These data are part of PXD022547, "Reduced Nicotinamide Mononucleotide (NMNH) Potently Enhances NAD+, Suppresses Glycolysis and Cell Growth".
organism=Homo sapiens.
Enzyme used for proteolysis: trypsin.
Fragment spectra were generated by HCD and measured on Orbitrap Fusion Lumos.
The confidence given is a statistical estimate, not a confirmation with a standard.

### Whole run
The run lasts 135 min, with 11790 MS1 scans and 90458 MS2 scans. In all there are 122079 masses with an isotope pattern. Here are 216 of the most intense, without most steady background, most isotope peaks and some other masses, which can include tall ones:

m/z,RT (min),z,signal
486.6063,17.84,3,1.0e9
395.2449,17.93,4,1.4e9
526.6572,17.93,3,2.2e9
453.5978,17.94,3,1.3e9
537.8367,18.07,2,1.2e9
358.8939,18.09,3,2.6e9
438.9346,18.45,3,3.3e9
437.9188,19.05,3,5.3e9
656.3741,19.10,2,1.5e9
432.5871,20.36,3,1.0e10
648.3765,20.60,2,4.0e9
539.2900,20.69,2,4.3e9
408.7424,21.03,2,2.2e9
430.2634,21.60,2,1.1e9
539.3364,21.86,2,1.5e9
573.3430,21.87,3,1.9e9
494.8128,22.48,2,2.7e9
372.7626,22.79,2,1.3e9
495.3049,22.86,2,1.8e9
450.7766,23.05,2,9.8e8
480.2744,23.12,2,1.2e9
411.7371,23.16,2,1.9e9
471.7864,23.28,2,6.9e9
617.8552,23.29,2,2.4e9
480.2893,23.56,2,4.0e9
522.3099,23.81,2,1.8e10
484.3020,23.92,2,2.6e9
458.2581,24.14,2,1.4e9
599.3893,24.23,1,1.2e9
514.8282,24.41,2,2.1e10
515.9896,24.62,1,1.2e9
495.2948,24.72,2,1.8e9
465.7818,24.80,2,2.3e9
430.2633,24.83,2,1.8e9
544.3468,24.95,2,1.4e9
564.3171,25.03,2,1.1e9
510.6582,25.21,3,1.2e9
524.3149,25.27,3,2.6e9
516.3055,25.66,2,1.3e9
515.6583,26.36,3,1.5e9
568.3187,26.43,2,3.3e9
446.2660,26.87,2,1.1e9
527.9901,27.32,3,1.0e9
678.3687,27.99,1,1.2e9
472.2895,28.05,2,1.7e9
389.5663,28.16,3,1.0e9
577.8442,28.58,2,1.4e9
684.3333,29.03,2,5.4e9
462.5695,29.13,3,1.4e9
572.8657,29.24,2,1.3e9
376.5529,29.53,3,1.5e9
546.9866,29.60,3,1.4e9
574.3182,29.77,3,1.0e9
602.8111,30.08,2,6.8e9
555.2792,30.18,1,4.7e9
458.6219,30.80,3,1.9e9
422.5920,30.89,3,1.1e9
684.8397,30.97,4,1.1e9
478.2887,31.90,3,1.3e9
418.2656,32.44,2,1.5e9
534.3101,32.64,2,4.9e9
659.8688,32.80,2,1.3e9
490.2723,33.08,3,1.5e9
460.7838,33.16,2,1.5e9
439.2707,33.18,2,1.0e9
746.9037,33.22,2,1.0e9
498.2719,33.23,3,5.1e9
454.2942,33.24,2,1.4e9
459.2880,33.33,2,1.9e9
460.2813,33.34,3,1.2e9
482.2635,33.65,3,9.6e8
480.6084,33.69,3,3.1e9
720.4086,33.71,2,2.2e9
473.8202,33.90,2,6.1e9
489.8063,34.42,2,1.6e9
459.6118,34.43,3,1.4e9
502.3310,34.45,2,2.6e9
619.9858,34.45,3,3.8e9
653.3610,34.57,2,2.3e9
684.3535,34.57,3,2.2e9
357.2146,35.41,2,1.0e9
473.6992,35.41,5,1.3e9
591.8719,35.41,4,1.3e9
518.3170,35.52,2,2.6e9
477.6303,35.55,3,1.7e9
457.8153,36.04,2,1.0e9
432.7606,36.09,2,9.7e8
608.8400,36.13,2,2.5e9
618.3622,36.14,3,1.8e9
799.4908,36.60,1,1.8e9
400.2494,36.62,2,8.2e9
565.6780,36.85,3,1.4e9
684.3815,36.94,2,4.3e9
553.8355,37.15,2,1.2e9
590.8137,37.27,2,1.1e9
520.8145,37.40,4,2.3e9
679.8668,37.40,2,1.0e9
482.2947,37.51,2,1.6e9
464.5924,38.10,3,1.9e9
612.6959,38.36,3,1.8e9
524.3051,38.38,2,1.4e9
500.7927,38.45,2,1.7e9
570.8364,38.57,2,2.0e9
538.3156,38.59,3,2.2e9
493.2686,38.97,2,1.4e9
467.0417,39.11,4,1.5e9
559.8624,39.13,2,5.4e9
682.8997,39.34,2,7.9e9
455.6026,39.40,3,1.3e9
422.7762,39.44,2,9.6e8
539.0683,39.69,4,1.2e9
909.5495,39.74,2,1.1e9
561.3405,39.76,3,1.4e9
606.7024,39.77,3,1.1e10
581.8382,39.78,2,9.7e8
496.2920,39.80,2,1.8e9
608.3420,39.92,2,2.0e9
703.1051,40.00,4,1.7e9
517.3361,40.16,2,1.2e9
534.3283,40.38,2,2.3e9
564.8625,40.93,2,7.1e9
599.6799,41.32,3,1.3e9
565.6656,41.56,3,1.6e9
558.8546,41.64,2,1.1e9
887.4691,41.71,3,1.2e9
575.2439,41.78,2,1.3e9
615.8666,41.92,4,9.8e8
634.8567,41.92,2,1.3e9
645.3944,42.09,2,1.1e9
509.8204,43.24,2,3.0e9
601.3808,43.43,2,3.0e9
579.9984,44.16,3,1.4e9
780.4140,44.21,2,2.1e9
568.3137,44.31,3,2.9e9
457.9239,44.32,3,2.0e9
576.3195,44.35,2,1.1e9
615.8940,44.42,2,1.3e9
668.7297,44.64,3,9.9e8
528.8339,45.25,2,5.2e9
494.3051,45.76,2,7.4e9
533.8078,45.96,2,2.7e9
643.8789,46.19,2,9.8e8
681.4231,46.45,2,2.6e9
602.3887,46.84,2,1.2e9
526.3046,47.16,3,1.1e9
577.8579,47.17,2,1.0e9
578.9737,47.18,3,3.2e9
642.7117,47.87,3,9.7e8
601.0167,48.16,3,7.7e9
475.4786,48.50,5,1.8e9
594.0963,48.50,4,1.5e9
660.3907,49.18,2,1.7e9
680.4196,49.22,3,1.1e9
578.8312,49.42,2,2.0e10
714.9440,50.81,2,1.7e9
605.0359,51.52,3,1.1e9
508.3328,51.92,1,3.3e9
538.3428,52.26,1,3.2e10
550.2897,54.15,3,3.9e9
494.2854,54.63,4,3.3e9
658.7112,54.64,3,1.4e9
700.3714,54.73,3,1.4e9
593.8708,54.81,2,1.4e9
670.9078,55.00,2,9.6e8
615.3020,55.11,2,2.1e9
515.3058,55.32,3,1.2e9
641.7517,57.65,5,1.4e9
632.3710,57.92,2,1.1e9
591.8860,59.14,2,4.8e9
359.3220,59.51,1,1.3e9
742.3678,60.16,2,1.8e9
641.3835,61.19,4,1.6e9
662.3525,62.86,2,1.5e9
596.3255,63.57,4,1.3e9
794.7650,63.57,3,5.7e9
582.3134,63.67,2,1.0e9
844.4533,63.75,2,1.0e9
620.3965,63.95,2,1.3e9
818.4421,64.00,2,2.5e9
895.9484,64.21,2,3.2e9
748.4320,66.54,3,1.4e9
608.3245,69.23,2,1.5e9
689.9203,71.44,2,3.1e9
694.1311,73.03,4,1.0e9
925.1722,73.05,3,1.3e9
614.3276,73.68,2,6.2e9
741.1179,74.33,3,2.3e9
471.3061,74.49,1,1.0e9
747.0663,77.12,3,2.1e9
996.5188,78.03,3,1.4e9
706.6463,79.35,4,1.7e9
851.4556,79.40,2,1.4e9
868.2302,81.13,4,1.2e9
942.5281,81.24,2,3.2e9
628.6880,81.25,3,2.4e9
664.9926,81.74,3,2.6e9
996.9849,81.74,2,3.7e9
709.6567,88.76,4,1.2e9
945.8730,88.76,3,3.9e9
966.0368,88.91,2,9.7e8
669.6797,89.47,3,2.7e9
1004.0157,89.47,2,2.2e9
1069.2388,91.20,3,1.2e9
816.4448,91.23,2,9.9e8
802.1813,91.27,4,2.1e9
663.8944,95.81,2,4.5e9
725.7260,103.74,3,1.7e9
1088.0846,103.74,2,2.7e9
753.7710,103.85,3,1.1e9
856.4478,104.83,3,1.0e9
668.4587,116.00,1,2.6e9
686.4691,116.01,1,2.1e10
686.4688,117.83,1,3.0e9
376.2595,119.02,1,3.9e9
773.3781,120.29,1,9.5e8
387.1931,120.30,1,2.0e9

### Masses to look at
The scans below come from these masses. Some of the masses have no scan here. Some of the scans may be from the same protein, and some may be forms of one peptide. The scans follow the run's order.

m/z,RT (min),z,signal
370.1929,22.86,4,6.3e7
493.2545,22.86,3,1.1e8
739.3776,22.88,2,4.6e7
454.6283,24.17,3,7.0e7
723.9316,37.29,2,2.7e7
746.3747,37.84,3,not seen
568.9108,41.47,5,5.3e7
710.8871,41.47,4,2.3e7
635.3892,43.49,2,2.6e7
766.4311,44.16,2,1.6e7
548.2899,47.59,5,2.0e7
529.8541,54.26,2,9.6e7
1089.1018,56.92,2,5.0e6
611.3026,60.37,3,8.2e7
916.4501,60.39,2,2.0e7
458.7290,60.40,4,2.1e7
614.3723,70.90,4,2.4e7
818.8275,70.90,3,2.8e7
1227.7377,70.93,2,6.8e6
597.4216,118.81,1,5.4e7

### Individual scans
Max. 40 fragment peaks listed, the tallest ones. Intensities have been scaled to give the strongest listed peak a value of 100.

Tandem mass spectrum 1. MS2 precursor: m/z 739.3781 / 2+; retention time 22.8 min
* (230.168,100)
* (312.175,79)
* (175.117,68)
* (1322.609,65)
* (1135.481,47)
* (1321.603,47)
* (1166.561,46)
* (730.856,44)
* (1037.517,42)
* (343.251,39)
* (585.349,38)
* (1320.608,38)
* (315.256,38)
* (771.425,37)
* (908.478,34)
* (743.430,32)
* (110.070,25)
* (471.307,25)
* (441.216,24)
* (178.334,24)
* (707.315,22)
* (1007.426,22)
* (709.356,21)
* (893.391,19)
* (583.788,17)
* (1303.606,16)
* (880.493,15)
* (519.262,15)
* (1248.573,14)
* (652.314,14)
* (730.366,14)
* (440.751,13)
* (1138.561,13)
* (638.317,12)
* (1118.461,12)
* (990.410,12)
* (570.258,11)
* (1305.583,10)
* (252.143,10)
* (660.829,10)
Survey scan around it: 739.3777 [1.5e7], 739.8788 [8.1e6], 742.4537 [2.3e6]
Fragment ions:
110.070	imm H
175.117	y1
230.168	whole tag
312.175	y2
315.256	a1
343.251	b1
441.216	y3
471.307	b2
519.262	b6²⁺
570.258	y4
583.788	b7²⁺
585.349	b3
652.314	b8²⁺
707.315	y5
730.366	precursor-H2O²⁺
730.856	precursor-NH3²⁺
743.430	a4
771.425	b4
880.493	a5
893.391	y6
908.478	b5
990.410	y7-NH3
1007.426	y7
1037.517	b6
1118.461	y8-NH3
1135.481	y8
1166.561	b7
1303.606	b8
Sequence: [+229.1629]-IQNWHEEHR (near certain)
Source protein: Radixin (RDX, P35241)

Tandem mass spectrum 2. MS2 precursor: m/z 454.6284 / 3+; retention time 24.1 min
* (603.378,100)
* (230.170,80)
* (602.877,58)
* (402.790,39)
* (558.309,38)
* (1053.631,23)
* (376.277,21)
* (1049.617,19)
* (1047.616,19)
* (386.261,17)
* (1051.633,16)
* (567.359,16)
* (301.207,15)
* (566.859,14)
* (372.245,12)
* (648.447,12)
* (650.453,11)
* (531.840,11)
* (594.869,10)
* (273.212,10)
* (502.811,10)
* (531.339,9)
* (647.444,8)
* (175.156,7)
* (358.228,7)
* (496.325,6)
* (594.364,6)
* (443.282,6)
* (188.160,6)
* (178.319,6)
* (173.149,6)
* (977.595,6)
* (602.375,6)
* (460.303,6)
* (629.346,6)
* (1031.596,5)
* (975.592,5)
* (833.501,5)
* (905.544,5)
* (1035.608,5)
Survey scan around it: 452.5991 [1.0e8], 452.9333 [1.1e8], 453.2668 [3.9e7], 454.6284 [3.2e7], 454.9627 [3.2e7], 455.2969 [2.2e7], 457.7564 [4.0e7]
Fragment ions:
230.170	whole tag
273.212	a1
301.207	b1
372.245	b2
376.277	y1
402.790	y3²⁺
443.282	b3
460.303	y4²⁺
531.339	y6²⁺
531.840	y6²⁺ 13C
558.309	b4
629.346	b5
Sequence: [+229.1629]-AAADAK[+229.1629]K[+229.1629] (near certain)
Source protein: Coiled-coil domain-containing protein 124 (CCDC124, Q96CT7)

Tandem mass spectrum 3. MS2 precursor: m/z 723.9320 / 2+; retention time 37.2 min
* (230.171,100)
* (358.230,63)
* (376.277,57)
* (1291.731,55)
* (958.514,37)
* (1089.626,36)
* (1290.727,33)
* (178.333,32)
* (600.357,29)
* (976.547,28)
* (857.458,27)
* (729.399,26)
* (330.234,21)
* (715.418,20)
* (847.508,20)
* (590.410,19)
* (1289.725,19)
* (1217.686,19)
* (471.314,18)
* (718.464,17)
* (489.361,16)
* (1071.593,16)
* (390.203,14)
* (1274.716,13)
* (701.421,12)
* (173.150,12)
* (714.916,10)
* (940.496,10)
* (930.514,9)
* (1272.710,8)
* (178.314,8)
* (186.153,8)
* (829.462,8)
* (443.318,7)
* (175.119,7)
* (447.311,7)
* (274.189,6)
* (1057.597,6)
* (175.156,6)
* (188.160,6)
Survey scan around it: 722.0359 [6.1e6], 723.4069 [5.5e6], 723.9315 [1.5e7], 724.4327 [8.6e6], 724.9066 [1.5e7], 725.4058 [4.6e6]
Fragment ions:
230.171	whole tag
330.234	a1
358.230	b1
376.277	y1
443.318	a2
471.314	b2
489.361	y2
590.410	y3
600.357	b3
715.418	precursor-NH3²⁺
718.464	y4
729.399	b4
829.462	a5
847.508	y5
857.458	b5
930.514	a6
940.496	b6-H2O
958.514	b6
976.547	y6
1071.593	b7
Sequence: [+229.1629]-QIEEQTIK[+229.1629] (near certain)
Source protein: Radixin (RDX, P35241)

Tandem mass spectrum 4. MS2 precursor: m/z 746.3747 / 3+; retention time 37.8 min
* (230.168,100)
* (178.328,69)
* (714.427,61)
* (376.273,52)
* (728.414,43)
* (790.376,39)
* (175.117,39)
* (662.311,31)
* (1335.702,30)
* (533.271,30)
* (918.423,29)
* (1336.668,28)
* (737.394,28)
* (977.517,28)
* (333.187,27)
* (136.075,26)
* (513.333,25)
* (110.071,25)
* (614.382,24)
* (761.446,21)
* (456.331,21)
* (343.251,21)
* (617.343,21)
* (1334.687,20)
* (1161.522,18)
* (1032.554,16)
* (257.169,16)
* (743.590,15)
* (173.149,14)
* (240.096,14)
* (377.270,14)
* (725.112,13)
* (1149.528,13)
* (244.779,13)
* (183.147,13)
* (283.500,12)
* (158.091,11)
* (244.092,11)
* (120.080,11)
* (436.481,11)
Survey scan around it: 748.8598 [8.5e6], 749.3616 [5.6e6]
Fragment ions:
110.071	imm H
120.080	imm F
230.168	whole tag
257.169	y2²⁺
376.273	y1
513.333	y2
533.271	b3
614.382	y3
662.311	b4
761.446	y4
790.376	b5
918.423	b6
977.517	y6
1161.522	b8
Sequence: [+229.1629]-SSEEQQQDVSEFTHK[+229.1629] (near certain)
Source protein: Ubiquitin carboxyl-terminal hydrolase 28 (USP28, Q96RU2)

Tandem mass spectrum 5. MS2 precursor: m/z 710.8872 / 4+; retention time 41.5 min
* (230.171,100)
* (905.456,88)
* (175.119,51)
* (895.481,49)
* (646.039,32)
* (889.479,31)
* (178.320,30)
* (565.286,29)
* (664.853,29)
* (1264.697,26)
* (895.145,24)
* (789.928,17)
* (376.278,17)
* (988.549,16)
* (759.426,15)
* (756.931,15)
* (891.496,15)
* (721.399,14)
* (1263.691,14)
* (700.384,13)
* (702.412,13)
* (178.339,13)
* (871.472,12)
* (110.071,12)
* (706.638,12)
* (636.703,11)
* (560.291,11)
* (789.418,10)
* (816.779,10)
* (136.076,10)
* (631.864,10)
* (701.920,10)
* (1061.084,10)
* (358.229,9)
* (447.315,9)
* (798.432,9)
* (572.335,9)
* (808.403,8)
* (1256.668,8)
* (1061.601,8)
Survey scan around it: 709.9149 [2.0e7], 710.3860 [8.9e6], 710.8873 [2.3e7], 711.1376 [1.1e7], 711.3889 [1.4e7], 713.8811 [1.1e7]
Fragment ions:
110.071	imm H
136.076	imm Y
175.119	y1
230.171	whole tag
565.286	b3
631.864	y9²⁺
646.039	b10³⁺
664.853	b7²⁺
700.384	y10²⁺
706.638	precursor-NH3⁴⁺
721.399	b8²⁺
756.931	y11²⁺
759.426	y15³⁺
789.928	b9²⁺
808.403	y7
816.779	y17³⁺
889.479	b17³⁺
905.456	y8
Sequence: [+229.1629]-YGDYNK[+229.1629]EIHK[+229.1629]PGYLANDR (very likely)
Source protein: Radixin (RDX, P35241)

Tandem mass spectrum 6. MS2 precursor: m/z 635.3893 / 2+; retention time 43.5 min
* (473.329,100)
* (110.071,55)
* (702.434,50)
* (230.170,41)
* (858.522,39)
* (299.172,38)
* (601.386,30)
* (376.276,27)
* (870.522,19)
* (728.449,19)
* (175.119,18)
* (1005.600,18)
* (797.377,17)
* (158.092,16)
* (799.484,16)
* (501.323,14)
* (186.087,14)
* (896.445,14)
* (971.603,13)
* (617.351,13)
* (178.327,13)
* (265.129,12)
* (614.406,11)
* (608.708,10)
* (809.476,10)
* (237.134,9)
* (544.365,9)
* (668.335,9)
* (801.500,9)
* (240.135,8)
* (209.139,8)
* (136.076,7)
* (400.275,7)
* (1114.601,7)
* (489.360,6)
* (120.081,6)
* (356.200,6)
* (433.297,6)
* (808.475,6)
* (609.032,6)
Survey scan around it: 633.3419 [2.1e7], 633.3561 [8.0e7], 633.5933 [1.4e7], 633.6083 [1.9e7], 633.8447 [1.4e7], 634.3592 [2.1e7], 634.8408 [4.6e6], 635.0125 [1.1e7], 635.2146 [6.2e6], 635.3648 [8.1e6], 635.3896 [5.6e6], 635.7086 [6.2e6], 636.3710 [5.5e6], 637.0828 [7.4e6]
Fragment ions:
158.092	a2
186.087	b2
230.170	whole tag
299.172	b3
376.276	y1
473.329	y2
544.365	y3
601.386	y4
702.434	y5
801.500	y6
858.522	y7
971.603	y8
Sequence: NALLGVTGAPK[+229.1629] (near certain)
Source protein: Deubiquitinating protein VCPIP1 (VCPIP1, Q96JH7)

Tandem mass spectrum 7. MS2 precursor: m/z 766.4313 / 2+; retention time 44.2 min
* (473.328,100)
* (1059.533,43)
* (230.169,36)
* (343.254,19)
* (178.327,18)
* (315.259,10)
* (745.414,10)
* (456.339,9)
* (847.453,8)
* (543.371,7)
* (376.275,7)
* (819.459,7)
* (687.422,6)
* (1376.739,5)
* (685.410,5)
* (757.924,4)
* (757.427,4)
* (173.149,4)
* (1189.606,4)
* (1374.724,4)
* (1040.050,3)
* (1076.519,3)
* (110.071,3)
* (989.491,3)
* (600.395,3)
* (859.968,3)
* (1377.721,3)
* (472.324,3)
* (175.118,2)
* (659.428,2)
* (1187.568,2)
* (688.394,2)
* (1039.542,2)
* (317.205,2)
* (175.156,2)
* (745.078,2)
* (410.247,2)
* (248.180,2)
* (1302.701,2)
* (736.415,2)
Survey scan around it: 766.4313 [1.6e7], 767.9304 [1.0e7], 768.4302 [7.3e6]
Fragment ions:
230.169	whole tag
315.259	a1
343.254	b1
376.275	y1
456.339	b2
473.328	y2
543.371	b3
600.395	b4
659.428	a5
685.410	y4
687.422	b5
757.427	precursor-H2O²⁺
757.924	precursor-NH3²⁺
819.459	a6
847.453	b6
989.491	y7
1059.533	b8
1076.519	y8
1189.606	y9
Sequence: [+229.1629]-ILSGSC[+57.0215]PDPK[+229.1629] (near certain)
Source protein: Deubiquitinating protein VCPIP1 (VCPIP1, Q96JH7)

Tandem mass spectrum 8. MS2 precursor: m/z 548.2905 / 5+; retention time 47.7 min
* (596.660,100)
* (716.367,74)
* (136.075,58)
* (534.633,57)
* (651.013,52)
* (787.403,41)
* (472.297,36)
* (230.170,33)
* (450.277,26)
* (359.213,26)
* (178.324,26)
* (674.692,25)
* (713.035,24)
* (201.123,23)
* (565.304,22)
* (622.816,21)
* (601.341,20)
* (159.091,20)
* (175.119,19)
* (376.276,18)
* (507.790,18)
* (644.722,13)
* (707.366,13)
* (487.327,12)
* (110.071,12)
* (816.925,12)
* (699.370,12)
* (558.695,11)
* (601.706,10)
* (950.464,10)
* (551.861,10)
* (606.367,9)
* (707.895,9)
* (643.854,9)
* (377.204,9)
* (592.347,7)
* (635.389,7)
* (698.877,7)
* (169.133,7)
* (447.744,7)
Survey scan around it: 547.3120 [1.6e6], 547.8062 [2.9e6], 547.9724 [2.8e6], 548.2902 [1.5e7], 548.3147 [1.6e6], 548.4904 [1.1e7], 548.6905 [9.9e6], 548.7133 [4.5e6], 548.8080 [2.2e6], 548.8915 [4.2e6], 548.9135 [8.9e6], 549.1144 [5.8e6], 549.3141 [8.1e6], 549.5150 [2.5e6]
Fragment ions:
110.071	imm H
136.075	imm Y
159.091	imm W
175.119	y1
230.170	whole tag
359.213	b1
377.204	y7³⁺
450.277	y5²⁺
472.297	b2
507.790	y6²⁺
534.633	y9³⁺
565.304	y7²⁺
596.660	y10³⁺
601.341	b3
622.816	y8²⁺
651.013	y11³⁺
674.692	y12³⁺
713.035	y13³⁺
716.367	b4
787.403	b5
950.464	b6
Sequence: [+229.1629]-ELEDAYWK[+229.1629]DDDK[+229.1629]HVMR (near certain)
Source protein: Coiled-coil domain-containing protein 124 (CCDC124, Q96CT7)

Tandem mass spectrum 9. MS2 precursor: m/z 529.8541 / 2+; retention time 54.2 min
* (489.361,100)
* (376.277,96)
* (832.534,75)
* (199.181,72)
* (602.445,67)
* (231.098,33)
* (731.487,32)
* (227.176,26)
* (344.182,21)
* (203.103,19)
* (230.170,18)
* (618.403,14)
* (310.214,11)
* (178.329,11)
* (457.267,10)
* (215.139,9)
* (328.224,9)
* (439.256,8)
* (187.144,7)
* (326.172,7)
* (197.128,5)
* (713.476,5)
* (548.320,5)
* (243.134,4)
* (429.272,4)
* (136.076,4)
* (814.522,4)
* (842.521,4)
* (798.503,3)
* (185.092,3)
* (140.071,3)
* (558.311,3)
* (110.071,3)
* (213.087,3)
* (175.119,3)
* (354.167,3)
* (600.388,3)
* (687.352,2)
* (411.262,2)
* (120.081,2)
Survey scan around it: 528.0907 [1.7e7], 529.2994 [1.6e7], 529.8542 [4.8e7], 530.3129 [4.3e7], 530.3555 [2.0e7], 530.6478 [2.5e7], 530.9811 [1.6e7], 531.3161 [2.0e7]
Fragment ions:
187.144	a2
197.128	b2-H2O
199.181	int IL-CO
215.139	b2
227.176	int IL
230.170	whole tag
243.134	int IE
310.214	b3-H2O
326.172	int TIE-H2O
328.224	b3
344.182	int TIE
376.277	y1
429.272	a4
439.256	b4-H2O
457.267	b4
489.361	y2
602.445	y3
713.476	y4-H2O
731.487	y4
Sequence: ITIEILK[+229.1629] (likely); else LTLEILK[+229.1629] (long shot); else ITLELIK[+229.1629] (long shot); else ITLELLK[+229.1629] (long shot)
Mass alone cannot separate the I and L versions.
Source protein: Deubiquitinating protein VCPIP1 (VCPIP1, Q96JH7) (or a close relative)

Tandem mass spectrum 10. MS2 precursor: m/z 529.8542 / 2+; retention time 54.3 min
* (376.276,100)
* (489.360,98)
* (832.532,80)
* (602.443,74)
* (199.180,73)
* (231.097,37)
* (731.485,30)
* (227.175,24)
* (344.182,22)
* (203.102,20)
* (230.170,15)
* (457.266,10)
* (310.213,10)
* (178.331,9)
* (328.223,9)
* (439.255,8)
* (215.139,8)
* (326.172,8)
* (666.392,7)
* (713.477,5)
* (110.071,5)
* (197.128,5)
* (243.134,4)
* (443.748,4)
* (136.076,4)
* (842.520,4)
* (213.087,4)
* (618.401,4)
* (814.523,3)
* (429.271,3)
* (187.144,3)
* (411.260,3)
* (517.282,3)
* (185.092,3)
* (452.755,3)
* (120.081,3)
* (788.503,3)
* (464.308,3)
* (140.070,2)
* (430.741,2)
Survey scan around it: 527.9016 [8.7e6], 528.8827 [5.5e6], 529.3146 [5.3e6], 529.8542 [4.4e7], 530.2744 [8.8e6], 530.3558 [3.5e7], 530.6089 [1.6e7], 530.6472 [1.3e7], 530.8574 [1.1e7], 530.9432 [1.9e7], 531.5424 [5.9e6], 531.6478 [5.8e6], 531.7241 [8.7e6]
Fragment ions:
187.144	a2
197.128	b2-H2O
199.180	int IL-CO
215.139	b2
227.175	int IL
230.170	whole tag
243.134	int IE
310.213	b3-H2O
326.172	int TIE-H2O
328.223	b3
344.182	int TIE
376.276	y1
429.271	a4
439.255	b4-H2O
457.266	b4
464.308	y6-H2O²⁺
489.360	y2
602.443	y3
713.477	y4-H2O
731.485	y4
Sequence: ITIEILK[+229.1629] (likely); else LTLEILK[+229.1629] (long shot); else ITLELIK[+229.1629] (long shot); else ITLELLK[+229.1629] (long shot)
Mass alone cannot separate the I and L versions.
Source protein: Deubiquitinating protein VCPIP1 (VCPIP1, Q96JH7) (or a close relative)

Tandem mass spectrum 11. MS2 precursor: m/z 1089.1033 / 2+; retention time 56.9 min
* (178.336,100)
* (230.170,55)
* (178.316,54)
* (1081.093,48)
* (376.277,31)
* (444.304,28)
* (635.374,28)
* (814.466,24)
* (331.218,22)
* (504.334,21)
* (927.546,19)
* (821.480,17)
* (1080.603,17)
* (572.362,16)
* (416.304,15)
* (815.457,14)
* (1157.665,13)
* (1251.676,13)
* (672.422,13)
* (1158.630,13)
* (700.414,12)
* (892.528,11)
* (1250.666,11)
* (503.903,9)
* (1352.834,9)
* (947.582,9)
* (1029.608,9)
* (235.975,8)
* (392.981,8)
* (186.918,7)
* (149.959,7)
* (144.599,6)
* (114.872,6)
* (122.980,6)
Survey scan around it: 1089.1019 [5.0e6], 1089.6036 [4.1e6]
Fragment ions:
230.170	whole tag
331.218	b1
376.277	y1
416.304	a2
444.304	b2
504.334	y2
572.362	b3
635.374	y3
672.422	a4
700.414	b4
814.466	b5
821.480	y5
892.528	y6
927.546	b6
1080.603	precursor-NH3²⁺
1250.666	y9
1251.676	y9 13C
Sequence: [+229.1629]-TIQQNITEQASVMQK[+229.1629] (near certain)
Source protein: Deubiquitinating protein VCPIP1 (VCPIP1, Q96JH7)

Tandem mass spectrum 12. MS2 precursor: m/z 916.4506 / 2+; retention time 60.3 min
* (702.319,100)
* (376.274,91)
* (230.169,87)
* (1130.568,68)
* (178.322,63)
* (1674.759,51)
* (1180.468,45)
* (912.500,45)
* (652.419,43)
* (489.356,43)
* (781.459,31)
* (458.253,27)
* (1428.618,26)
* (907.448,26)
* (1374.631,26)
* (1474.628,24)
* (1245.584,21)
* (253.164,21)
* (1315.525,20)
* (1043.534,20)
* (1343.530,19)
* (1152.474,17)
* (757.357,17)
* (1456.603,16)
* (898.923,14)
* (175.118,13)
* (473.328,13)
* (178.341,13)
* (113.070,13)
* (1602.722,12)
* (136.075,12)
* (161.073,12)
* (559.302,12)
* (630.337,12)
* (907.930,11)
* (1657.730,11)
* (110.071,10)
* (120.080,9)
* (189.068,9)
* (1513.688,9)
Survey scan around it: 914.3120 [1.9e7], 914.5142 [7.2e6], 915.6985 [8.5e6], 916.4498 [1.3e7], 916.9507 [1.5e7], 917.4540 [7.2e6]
Fragment ions:
136.075	imm Y
161.073	a2
189.068	b2
230.169	whole tag
376.274	y1
458.253	b4
489.356	y2
652.419	y3
702.319	b6
757.357	y10-NH3²⁺
781.459	y4
907.448	precursor-H2O²⁺
907.930	precursor-NH3²⁺
912.500	y5
1043.534	y6
1130.568	y7
1152.474	a10
1180.468	b10
1245.584	y8
1343.530	b11
1374.631	y9
1428.618	a12
1456.603	b12
1513.688	y10-NH3
Sequence: GMLREDSMMEYLK[+229.1629] (near certain)
Source protein: Radixin (RDX, P35241)

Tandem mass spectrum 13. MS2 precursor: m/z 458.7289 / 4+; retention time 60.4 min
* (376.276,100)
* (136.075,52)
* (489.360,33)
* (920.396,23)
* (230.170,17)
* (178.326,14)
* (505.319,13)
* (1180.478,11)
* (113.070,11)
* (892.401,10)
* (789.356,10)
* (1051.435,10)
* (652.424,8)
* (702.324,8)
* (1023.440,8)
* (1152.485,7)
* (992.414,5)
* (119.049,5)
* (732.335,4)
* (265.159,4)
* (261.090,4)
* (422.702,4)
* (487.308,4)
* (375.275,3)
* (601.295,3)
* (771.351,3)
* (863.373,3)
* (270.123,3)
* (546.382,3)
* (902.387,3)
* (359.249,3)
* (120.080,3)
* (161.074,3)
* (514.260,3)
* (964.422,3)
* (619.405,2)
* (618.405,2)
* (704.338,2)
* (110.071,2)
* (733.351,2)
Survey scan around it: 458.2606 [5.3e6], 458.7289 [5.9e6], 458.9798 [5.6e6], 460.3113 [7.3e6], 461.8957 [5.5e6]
The same neutral mass as scan 12, at another charge and at about the same time. The peaks in common include scan 12's b6, b10, y1, y2 and y3.
Fragment ions:
136.075	imm Y
161.074	a2
230.170	whole tag
261.090	int ME
359.249	y1-NH3
376.276	y1
489.360	y2
514.260	int LRED
652.424	y3
702.324	b6
771.351	b7-H2O
789.356	b7
892.401	a8
902.387	b8-H2O
920.396	b8
1023.440	a9
1051.435	b9
1152.485	a10
1180.478	b10
Sequence: GMLREDSMMEYLK[+229.1629] (near certain)
Source protein: Radixin (RDX, P35241)

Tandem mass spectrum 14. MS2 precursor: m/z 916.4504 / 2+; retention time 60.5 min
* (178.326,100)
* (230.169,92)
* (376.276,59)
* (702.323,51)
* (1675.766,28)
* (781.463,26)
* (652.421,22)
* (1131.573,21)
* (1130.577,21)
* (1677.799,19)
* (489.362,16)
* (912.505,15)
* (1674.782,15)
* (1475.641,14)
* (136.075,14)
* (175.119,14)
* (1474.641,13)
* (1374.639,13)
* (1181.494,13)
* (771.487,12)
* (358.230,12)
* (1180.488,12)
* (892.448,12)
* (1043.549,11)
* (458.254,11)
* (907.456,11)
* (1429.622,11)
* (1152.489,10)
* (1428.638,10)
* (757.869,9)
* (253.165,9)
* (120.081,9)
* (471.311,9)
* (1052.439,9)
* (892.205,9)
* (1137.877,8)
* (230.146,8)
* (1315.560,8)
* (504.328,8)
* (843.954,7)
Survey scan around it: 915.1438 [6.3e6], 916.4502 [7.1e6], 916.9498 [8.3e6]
Same neutral mass as scan 13, in a different charge state and at about the same time. The peaks in common include that scan's b6, b10, y1, y2 and y3.
Fragment ions:
136.075	imm Y
230.169	whole tag
376.276	y1
458.254	b4
489.362	y2
652.421	y3
702.323	b6
781.463	y4
907.456	precursor-H2O²⁺
912.505	y5
1043.549	y6
1130.577	y7
1131.573	y7 13C
1152.489	a10
1180.488	b10
1181.494	b10 13C
1374.639	y9
Sequence: GMLREDSMMEYLK[+229.1629] (near certain)
Source protein: Radixin (RDX, P35241)

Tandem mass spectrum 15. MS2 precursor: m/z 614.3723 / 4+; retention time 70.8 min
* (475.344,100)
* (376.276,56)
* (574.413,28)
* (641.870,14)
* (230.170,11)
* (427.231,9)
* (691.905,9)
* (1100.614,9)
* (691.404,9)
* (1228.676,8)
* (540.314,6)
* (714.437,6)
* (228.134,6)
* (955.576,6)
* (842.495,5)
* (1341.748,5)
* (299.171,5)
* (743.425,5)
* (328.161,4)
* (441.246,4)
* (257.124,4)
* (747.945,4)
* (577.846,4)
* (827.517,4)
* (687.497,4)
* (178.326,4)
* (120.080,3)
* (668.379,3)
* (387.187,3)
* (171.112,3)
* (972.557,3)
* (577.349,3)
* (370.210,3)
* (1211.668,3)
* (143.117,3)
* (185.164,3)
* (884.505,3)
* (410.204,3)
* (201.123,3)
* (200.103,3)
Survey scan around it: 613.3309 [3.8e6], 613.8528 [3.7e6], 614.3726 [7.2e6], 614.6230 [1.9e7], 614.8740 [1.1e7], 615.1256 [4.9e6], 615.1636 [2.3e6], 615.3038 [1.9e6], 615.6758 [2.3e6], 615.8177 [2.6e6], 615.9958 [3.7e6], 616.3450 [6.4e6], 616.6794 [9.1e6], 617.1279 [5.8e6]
Fragment ions:
143.117	a2
171.112	b2
200.103	int AQ
228.134	b3
230.170	whole tag
257.124	int GAQ
299.171	b4
328.161	int AGAQ
370.210	int QIQ
376.276	y1
387.187	int LASD
410.204	b5-NH3
427.231	b5
441.246	int AQIQ
475.344	y2
540.314	b6
574.413	y3
577.349	b10²⁺
577.846	b10²⁺ 13C
641.870	b11²⁺
668.379	b7
687.497	y4
691.404	b12²⁺
691.905	b12²⁺ 13C
747.945	b13²⁺
Sequence: VAGAQIQGAK[+229.1629]EVLASDLVVK[+229.1629] (near certain)
Source protein: NAD(P) transhydrogenase, mitochondrial (NNT, Q13423)

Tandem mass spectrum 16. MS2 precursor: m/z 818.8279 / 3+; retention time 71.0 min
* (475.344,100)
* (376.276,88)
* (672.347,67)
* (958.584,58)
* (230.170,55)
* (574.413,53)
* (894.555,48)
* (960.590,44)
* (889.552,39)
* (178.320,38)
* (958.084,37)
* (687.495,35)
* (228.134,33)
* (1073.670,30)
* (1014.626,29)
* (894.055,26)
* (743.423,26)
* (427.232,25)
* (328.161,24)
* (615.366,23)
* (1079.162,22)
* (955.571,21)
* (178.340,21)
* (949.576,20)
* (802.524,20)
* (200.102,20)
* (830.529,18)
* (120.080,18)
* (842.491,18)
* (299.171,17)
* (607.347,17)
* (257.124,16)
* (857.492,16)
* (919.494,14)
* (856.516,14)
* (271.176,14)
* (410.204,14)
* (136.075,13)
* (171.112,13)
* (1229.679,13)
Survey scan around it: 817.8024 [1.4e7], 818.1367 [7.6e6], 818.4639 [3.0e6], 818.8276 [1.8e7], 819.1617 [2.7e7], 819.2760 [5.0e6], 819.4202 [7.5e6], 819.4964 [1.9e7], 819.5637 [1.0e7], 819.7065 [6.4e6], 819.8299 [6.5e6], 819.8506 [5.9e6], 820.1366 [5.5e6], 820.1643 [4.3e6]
Same neutral mass as scan 15, in a different charge state and at about the same time. The peaks in common include that scan's b2, b3, b4, b5, y1, y2, y3 and y4.
Fragment ions:
171.112	b2
200.102	int AQ
228.134	b3
230.170	whole tag
257.124	int GAQ
271.176	a4
299.171	b4
328.161	int AGAQ
376.276	y1
410.204	b5-NH3
427.232	b5
475.344	y2
574.413	y3
615.366	int GAK[+229.1629]E
687.495	y4
802.524	y5
889.552	y6
894.055	y13²⁺
894.555	y13²⁺ 13C
949.576	y14-NH3²⁺
958.084	y14²⁺
958.584	y14²⁺ 13C
960.590	y7
1014.626	y15²⁺
1073.670	y8
Sequence: VAGAQIQGAK[+229.1629]EVLASDLVVK[+229.1629] (near certain)
Source protein: NAD(P) transhydrogenase, mitochondrial (NNT, Q13423)

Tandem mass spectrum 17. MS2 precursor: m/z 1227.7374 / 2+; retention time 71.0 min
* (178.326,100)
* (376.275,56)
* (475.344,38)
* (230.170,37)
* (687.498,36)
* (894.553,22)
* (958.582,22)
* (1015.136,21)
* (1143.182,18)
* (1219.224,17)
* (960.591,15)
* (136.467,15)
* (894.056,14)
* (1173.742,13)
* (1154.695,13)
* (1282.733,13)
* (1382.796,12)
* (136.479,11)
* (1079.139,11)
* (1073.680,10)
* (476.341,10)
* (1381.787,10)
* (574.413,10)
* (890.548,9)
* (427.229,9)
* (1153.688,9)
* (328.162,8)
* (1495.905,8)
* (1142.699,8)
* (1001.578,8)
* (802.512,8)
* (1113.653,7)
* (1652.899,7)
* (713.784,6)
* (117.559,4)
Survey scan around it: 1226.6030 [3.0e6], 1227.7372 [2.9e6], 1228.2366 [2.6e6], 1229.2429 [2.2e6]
Same neutral mass as scan 15, at another charge and at about the same time. The peaks in common include that scan's b5, y1, y2, y3 and y4.
Fragment ions:
230.170	whole tag
328.162	int AGAQ
376.275	y1
427.229	b5
475.344	y2
574.413	y3
687.498	y4
894.056	y13²⁺
894.553	y13²⁺ 13C
960.591	y7
1073.680	y8
1153.688	b10
1219.224	precursor-NH3²⁺
1282.733	b11
Sequence: VAGAQIQGAK[+229.1629]EVLASDLVVK[+229.1629] (near certain)
Source protein: NAD(P) transhydrogenase, mitochondrial (NNT, Q13423)

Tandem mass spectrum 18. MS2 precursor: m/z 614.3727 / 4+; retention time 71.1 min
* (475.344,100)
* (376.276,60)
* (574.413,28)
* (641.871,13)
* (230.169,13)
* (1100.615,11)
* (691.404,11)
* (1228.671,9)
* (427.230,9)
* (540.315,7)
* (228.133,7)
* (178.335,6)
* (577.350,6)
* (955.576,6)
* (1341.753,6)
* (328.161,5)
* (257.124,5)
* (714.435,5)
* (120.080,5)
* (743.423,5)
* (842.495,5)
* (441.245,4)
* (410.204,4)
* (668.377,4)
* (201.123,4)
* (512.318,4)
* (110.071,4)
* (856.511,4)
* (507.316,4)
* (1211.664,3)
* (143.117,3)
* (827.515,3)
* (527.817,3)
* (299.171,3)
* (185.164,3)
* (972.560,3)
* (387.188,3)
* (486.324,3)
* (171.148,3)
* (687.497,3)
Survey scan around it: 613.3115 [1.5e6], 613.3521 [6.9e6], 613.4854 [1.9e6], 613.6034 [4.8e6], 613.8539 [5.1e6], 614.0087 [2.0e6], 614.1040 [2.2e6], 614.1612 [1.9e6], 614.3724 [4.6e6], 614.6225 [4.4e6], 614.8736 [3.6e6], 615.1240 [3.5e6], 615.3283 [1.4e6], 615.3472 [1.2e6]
Same neutral mass as scan 16, in a different charge state and at about the same time. Recurring here: scan 16's b3, b4, b5, y1, y2, y3 and y4.
Fragment ions:
143.117	a2
228.133	b3
230.169	whole tag
257.124	int GAQ
299.171	b4
328.161	int AGAQ
376.276	y1
387.188	int LASD
410.204	b5-NH3
427.230	b5
441.245	int AQIQ
475.344	y2
486.324	int GAK[+229.1629]
512.318	a6
540.315	b6
574.413	y3
577.350	b10²⁺
641.871	b11²⁺
668.377	b7
687.497	y4
691.404	b12²⁺
Sequence: VAGAQIQGAK[+229.1629]EVLASDLVVK[+229.1629] (near certain)
Source protein: NAD(P) transhydrogenase, mitochondrial (NNT, Q13423)

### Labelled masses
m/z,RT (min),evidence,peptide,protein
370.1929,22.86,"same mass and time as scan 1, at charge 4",[+229.1629]-IQNWHEEHR,RDX
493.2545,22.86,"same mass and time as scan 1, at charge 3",[+229.1629]-IQNWHEEHR,RDX
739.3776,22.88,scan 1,[+229.1629]-IQNWHEEHR,RDX
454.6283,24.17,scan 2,[+229.1629]-AAADAK[+229.1629]K[+229.1629],CCDC124
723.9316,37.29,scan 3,[+229.1629]-QIEEQTIK[+229.1629],RDX
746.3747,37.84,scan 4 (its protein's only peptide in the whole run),[+229.1629]-SSEEQQQDVSEFTHK[+229.1629],USP28 (rests on one peptide)
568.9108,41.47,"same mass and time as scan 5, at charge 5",[+229.1629]-YGDYNK[+229.1629]EIHK[+229.1629]PGYLANDR,RDX
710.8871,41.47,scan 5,[+229.1629]-YGDYNK[+229.1629]EIHK[+229.1629]PGYLANDR,RDX
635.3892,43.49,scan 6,NALLGVTGAPK[+229.1629],VCPIP1
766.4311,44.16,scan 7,[+229.1629]-ILSGSC[+57.0215]PDPK[+229.1629],VCPIP1
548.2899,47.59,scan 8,[+229.1629]-ELEDAYWK[+229.1629]DDDK[+229.1629]HVMR,CCDC124
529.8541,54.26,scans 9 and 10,ITIEILK[+229.1629] (I or L uncertain),VCPIP1 (or a close relative)
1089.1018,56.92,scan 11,[+229.1629]-TIQQNITEQASVMQK[+229.1629],VCPIP1
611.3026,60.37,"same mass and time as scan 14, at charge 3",GMLREDSMMEYLK[+229.1629],RDX
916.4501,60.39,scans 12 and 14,GMLREDSMMEYLK[+229.1629],RDX
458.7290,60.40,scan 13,GMLREDSMMEYLK[+229.1629],RDX
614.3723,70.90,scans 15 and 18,VAGAQIQGAK[+229.1629]EVLASDLVVK[+229.1629],NNT
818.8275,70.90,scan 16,VAGAQIQGAK[+229.1629]EVLASDLVVK[+229.1629],NNT
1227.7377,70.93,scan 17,VAGAQIQGAK[+229.1629]EVLASDLVVK[+229.1629],NNT
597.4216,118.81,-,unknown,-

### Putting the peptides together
- Scans 1, 3, 5, 12, 13 and 14: 4 peptides of Radixin (RDX, P35241). These scans cover residues 134-151, 172-193 and 353-360 of its 583 residues.
- Scans 2 and 8: 2 peptides of Coiled-coil domain-containing protein 124 (CCDC124, Q96CT7). These scans cover residues 24-30 and 33-48 of its 223 residues.
- Scans 6, 7, 9, 10 and 11: 4 peptides of Deubiquitinating protein VCPIP1 (VCPIP1, Q96JH7). These scans cover residues 44-53, 101-111, 715-729 and 846-852 of its 1222 residues. 1 of the peptides could also come from a close relative.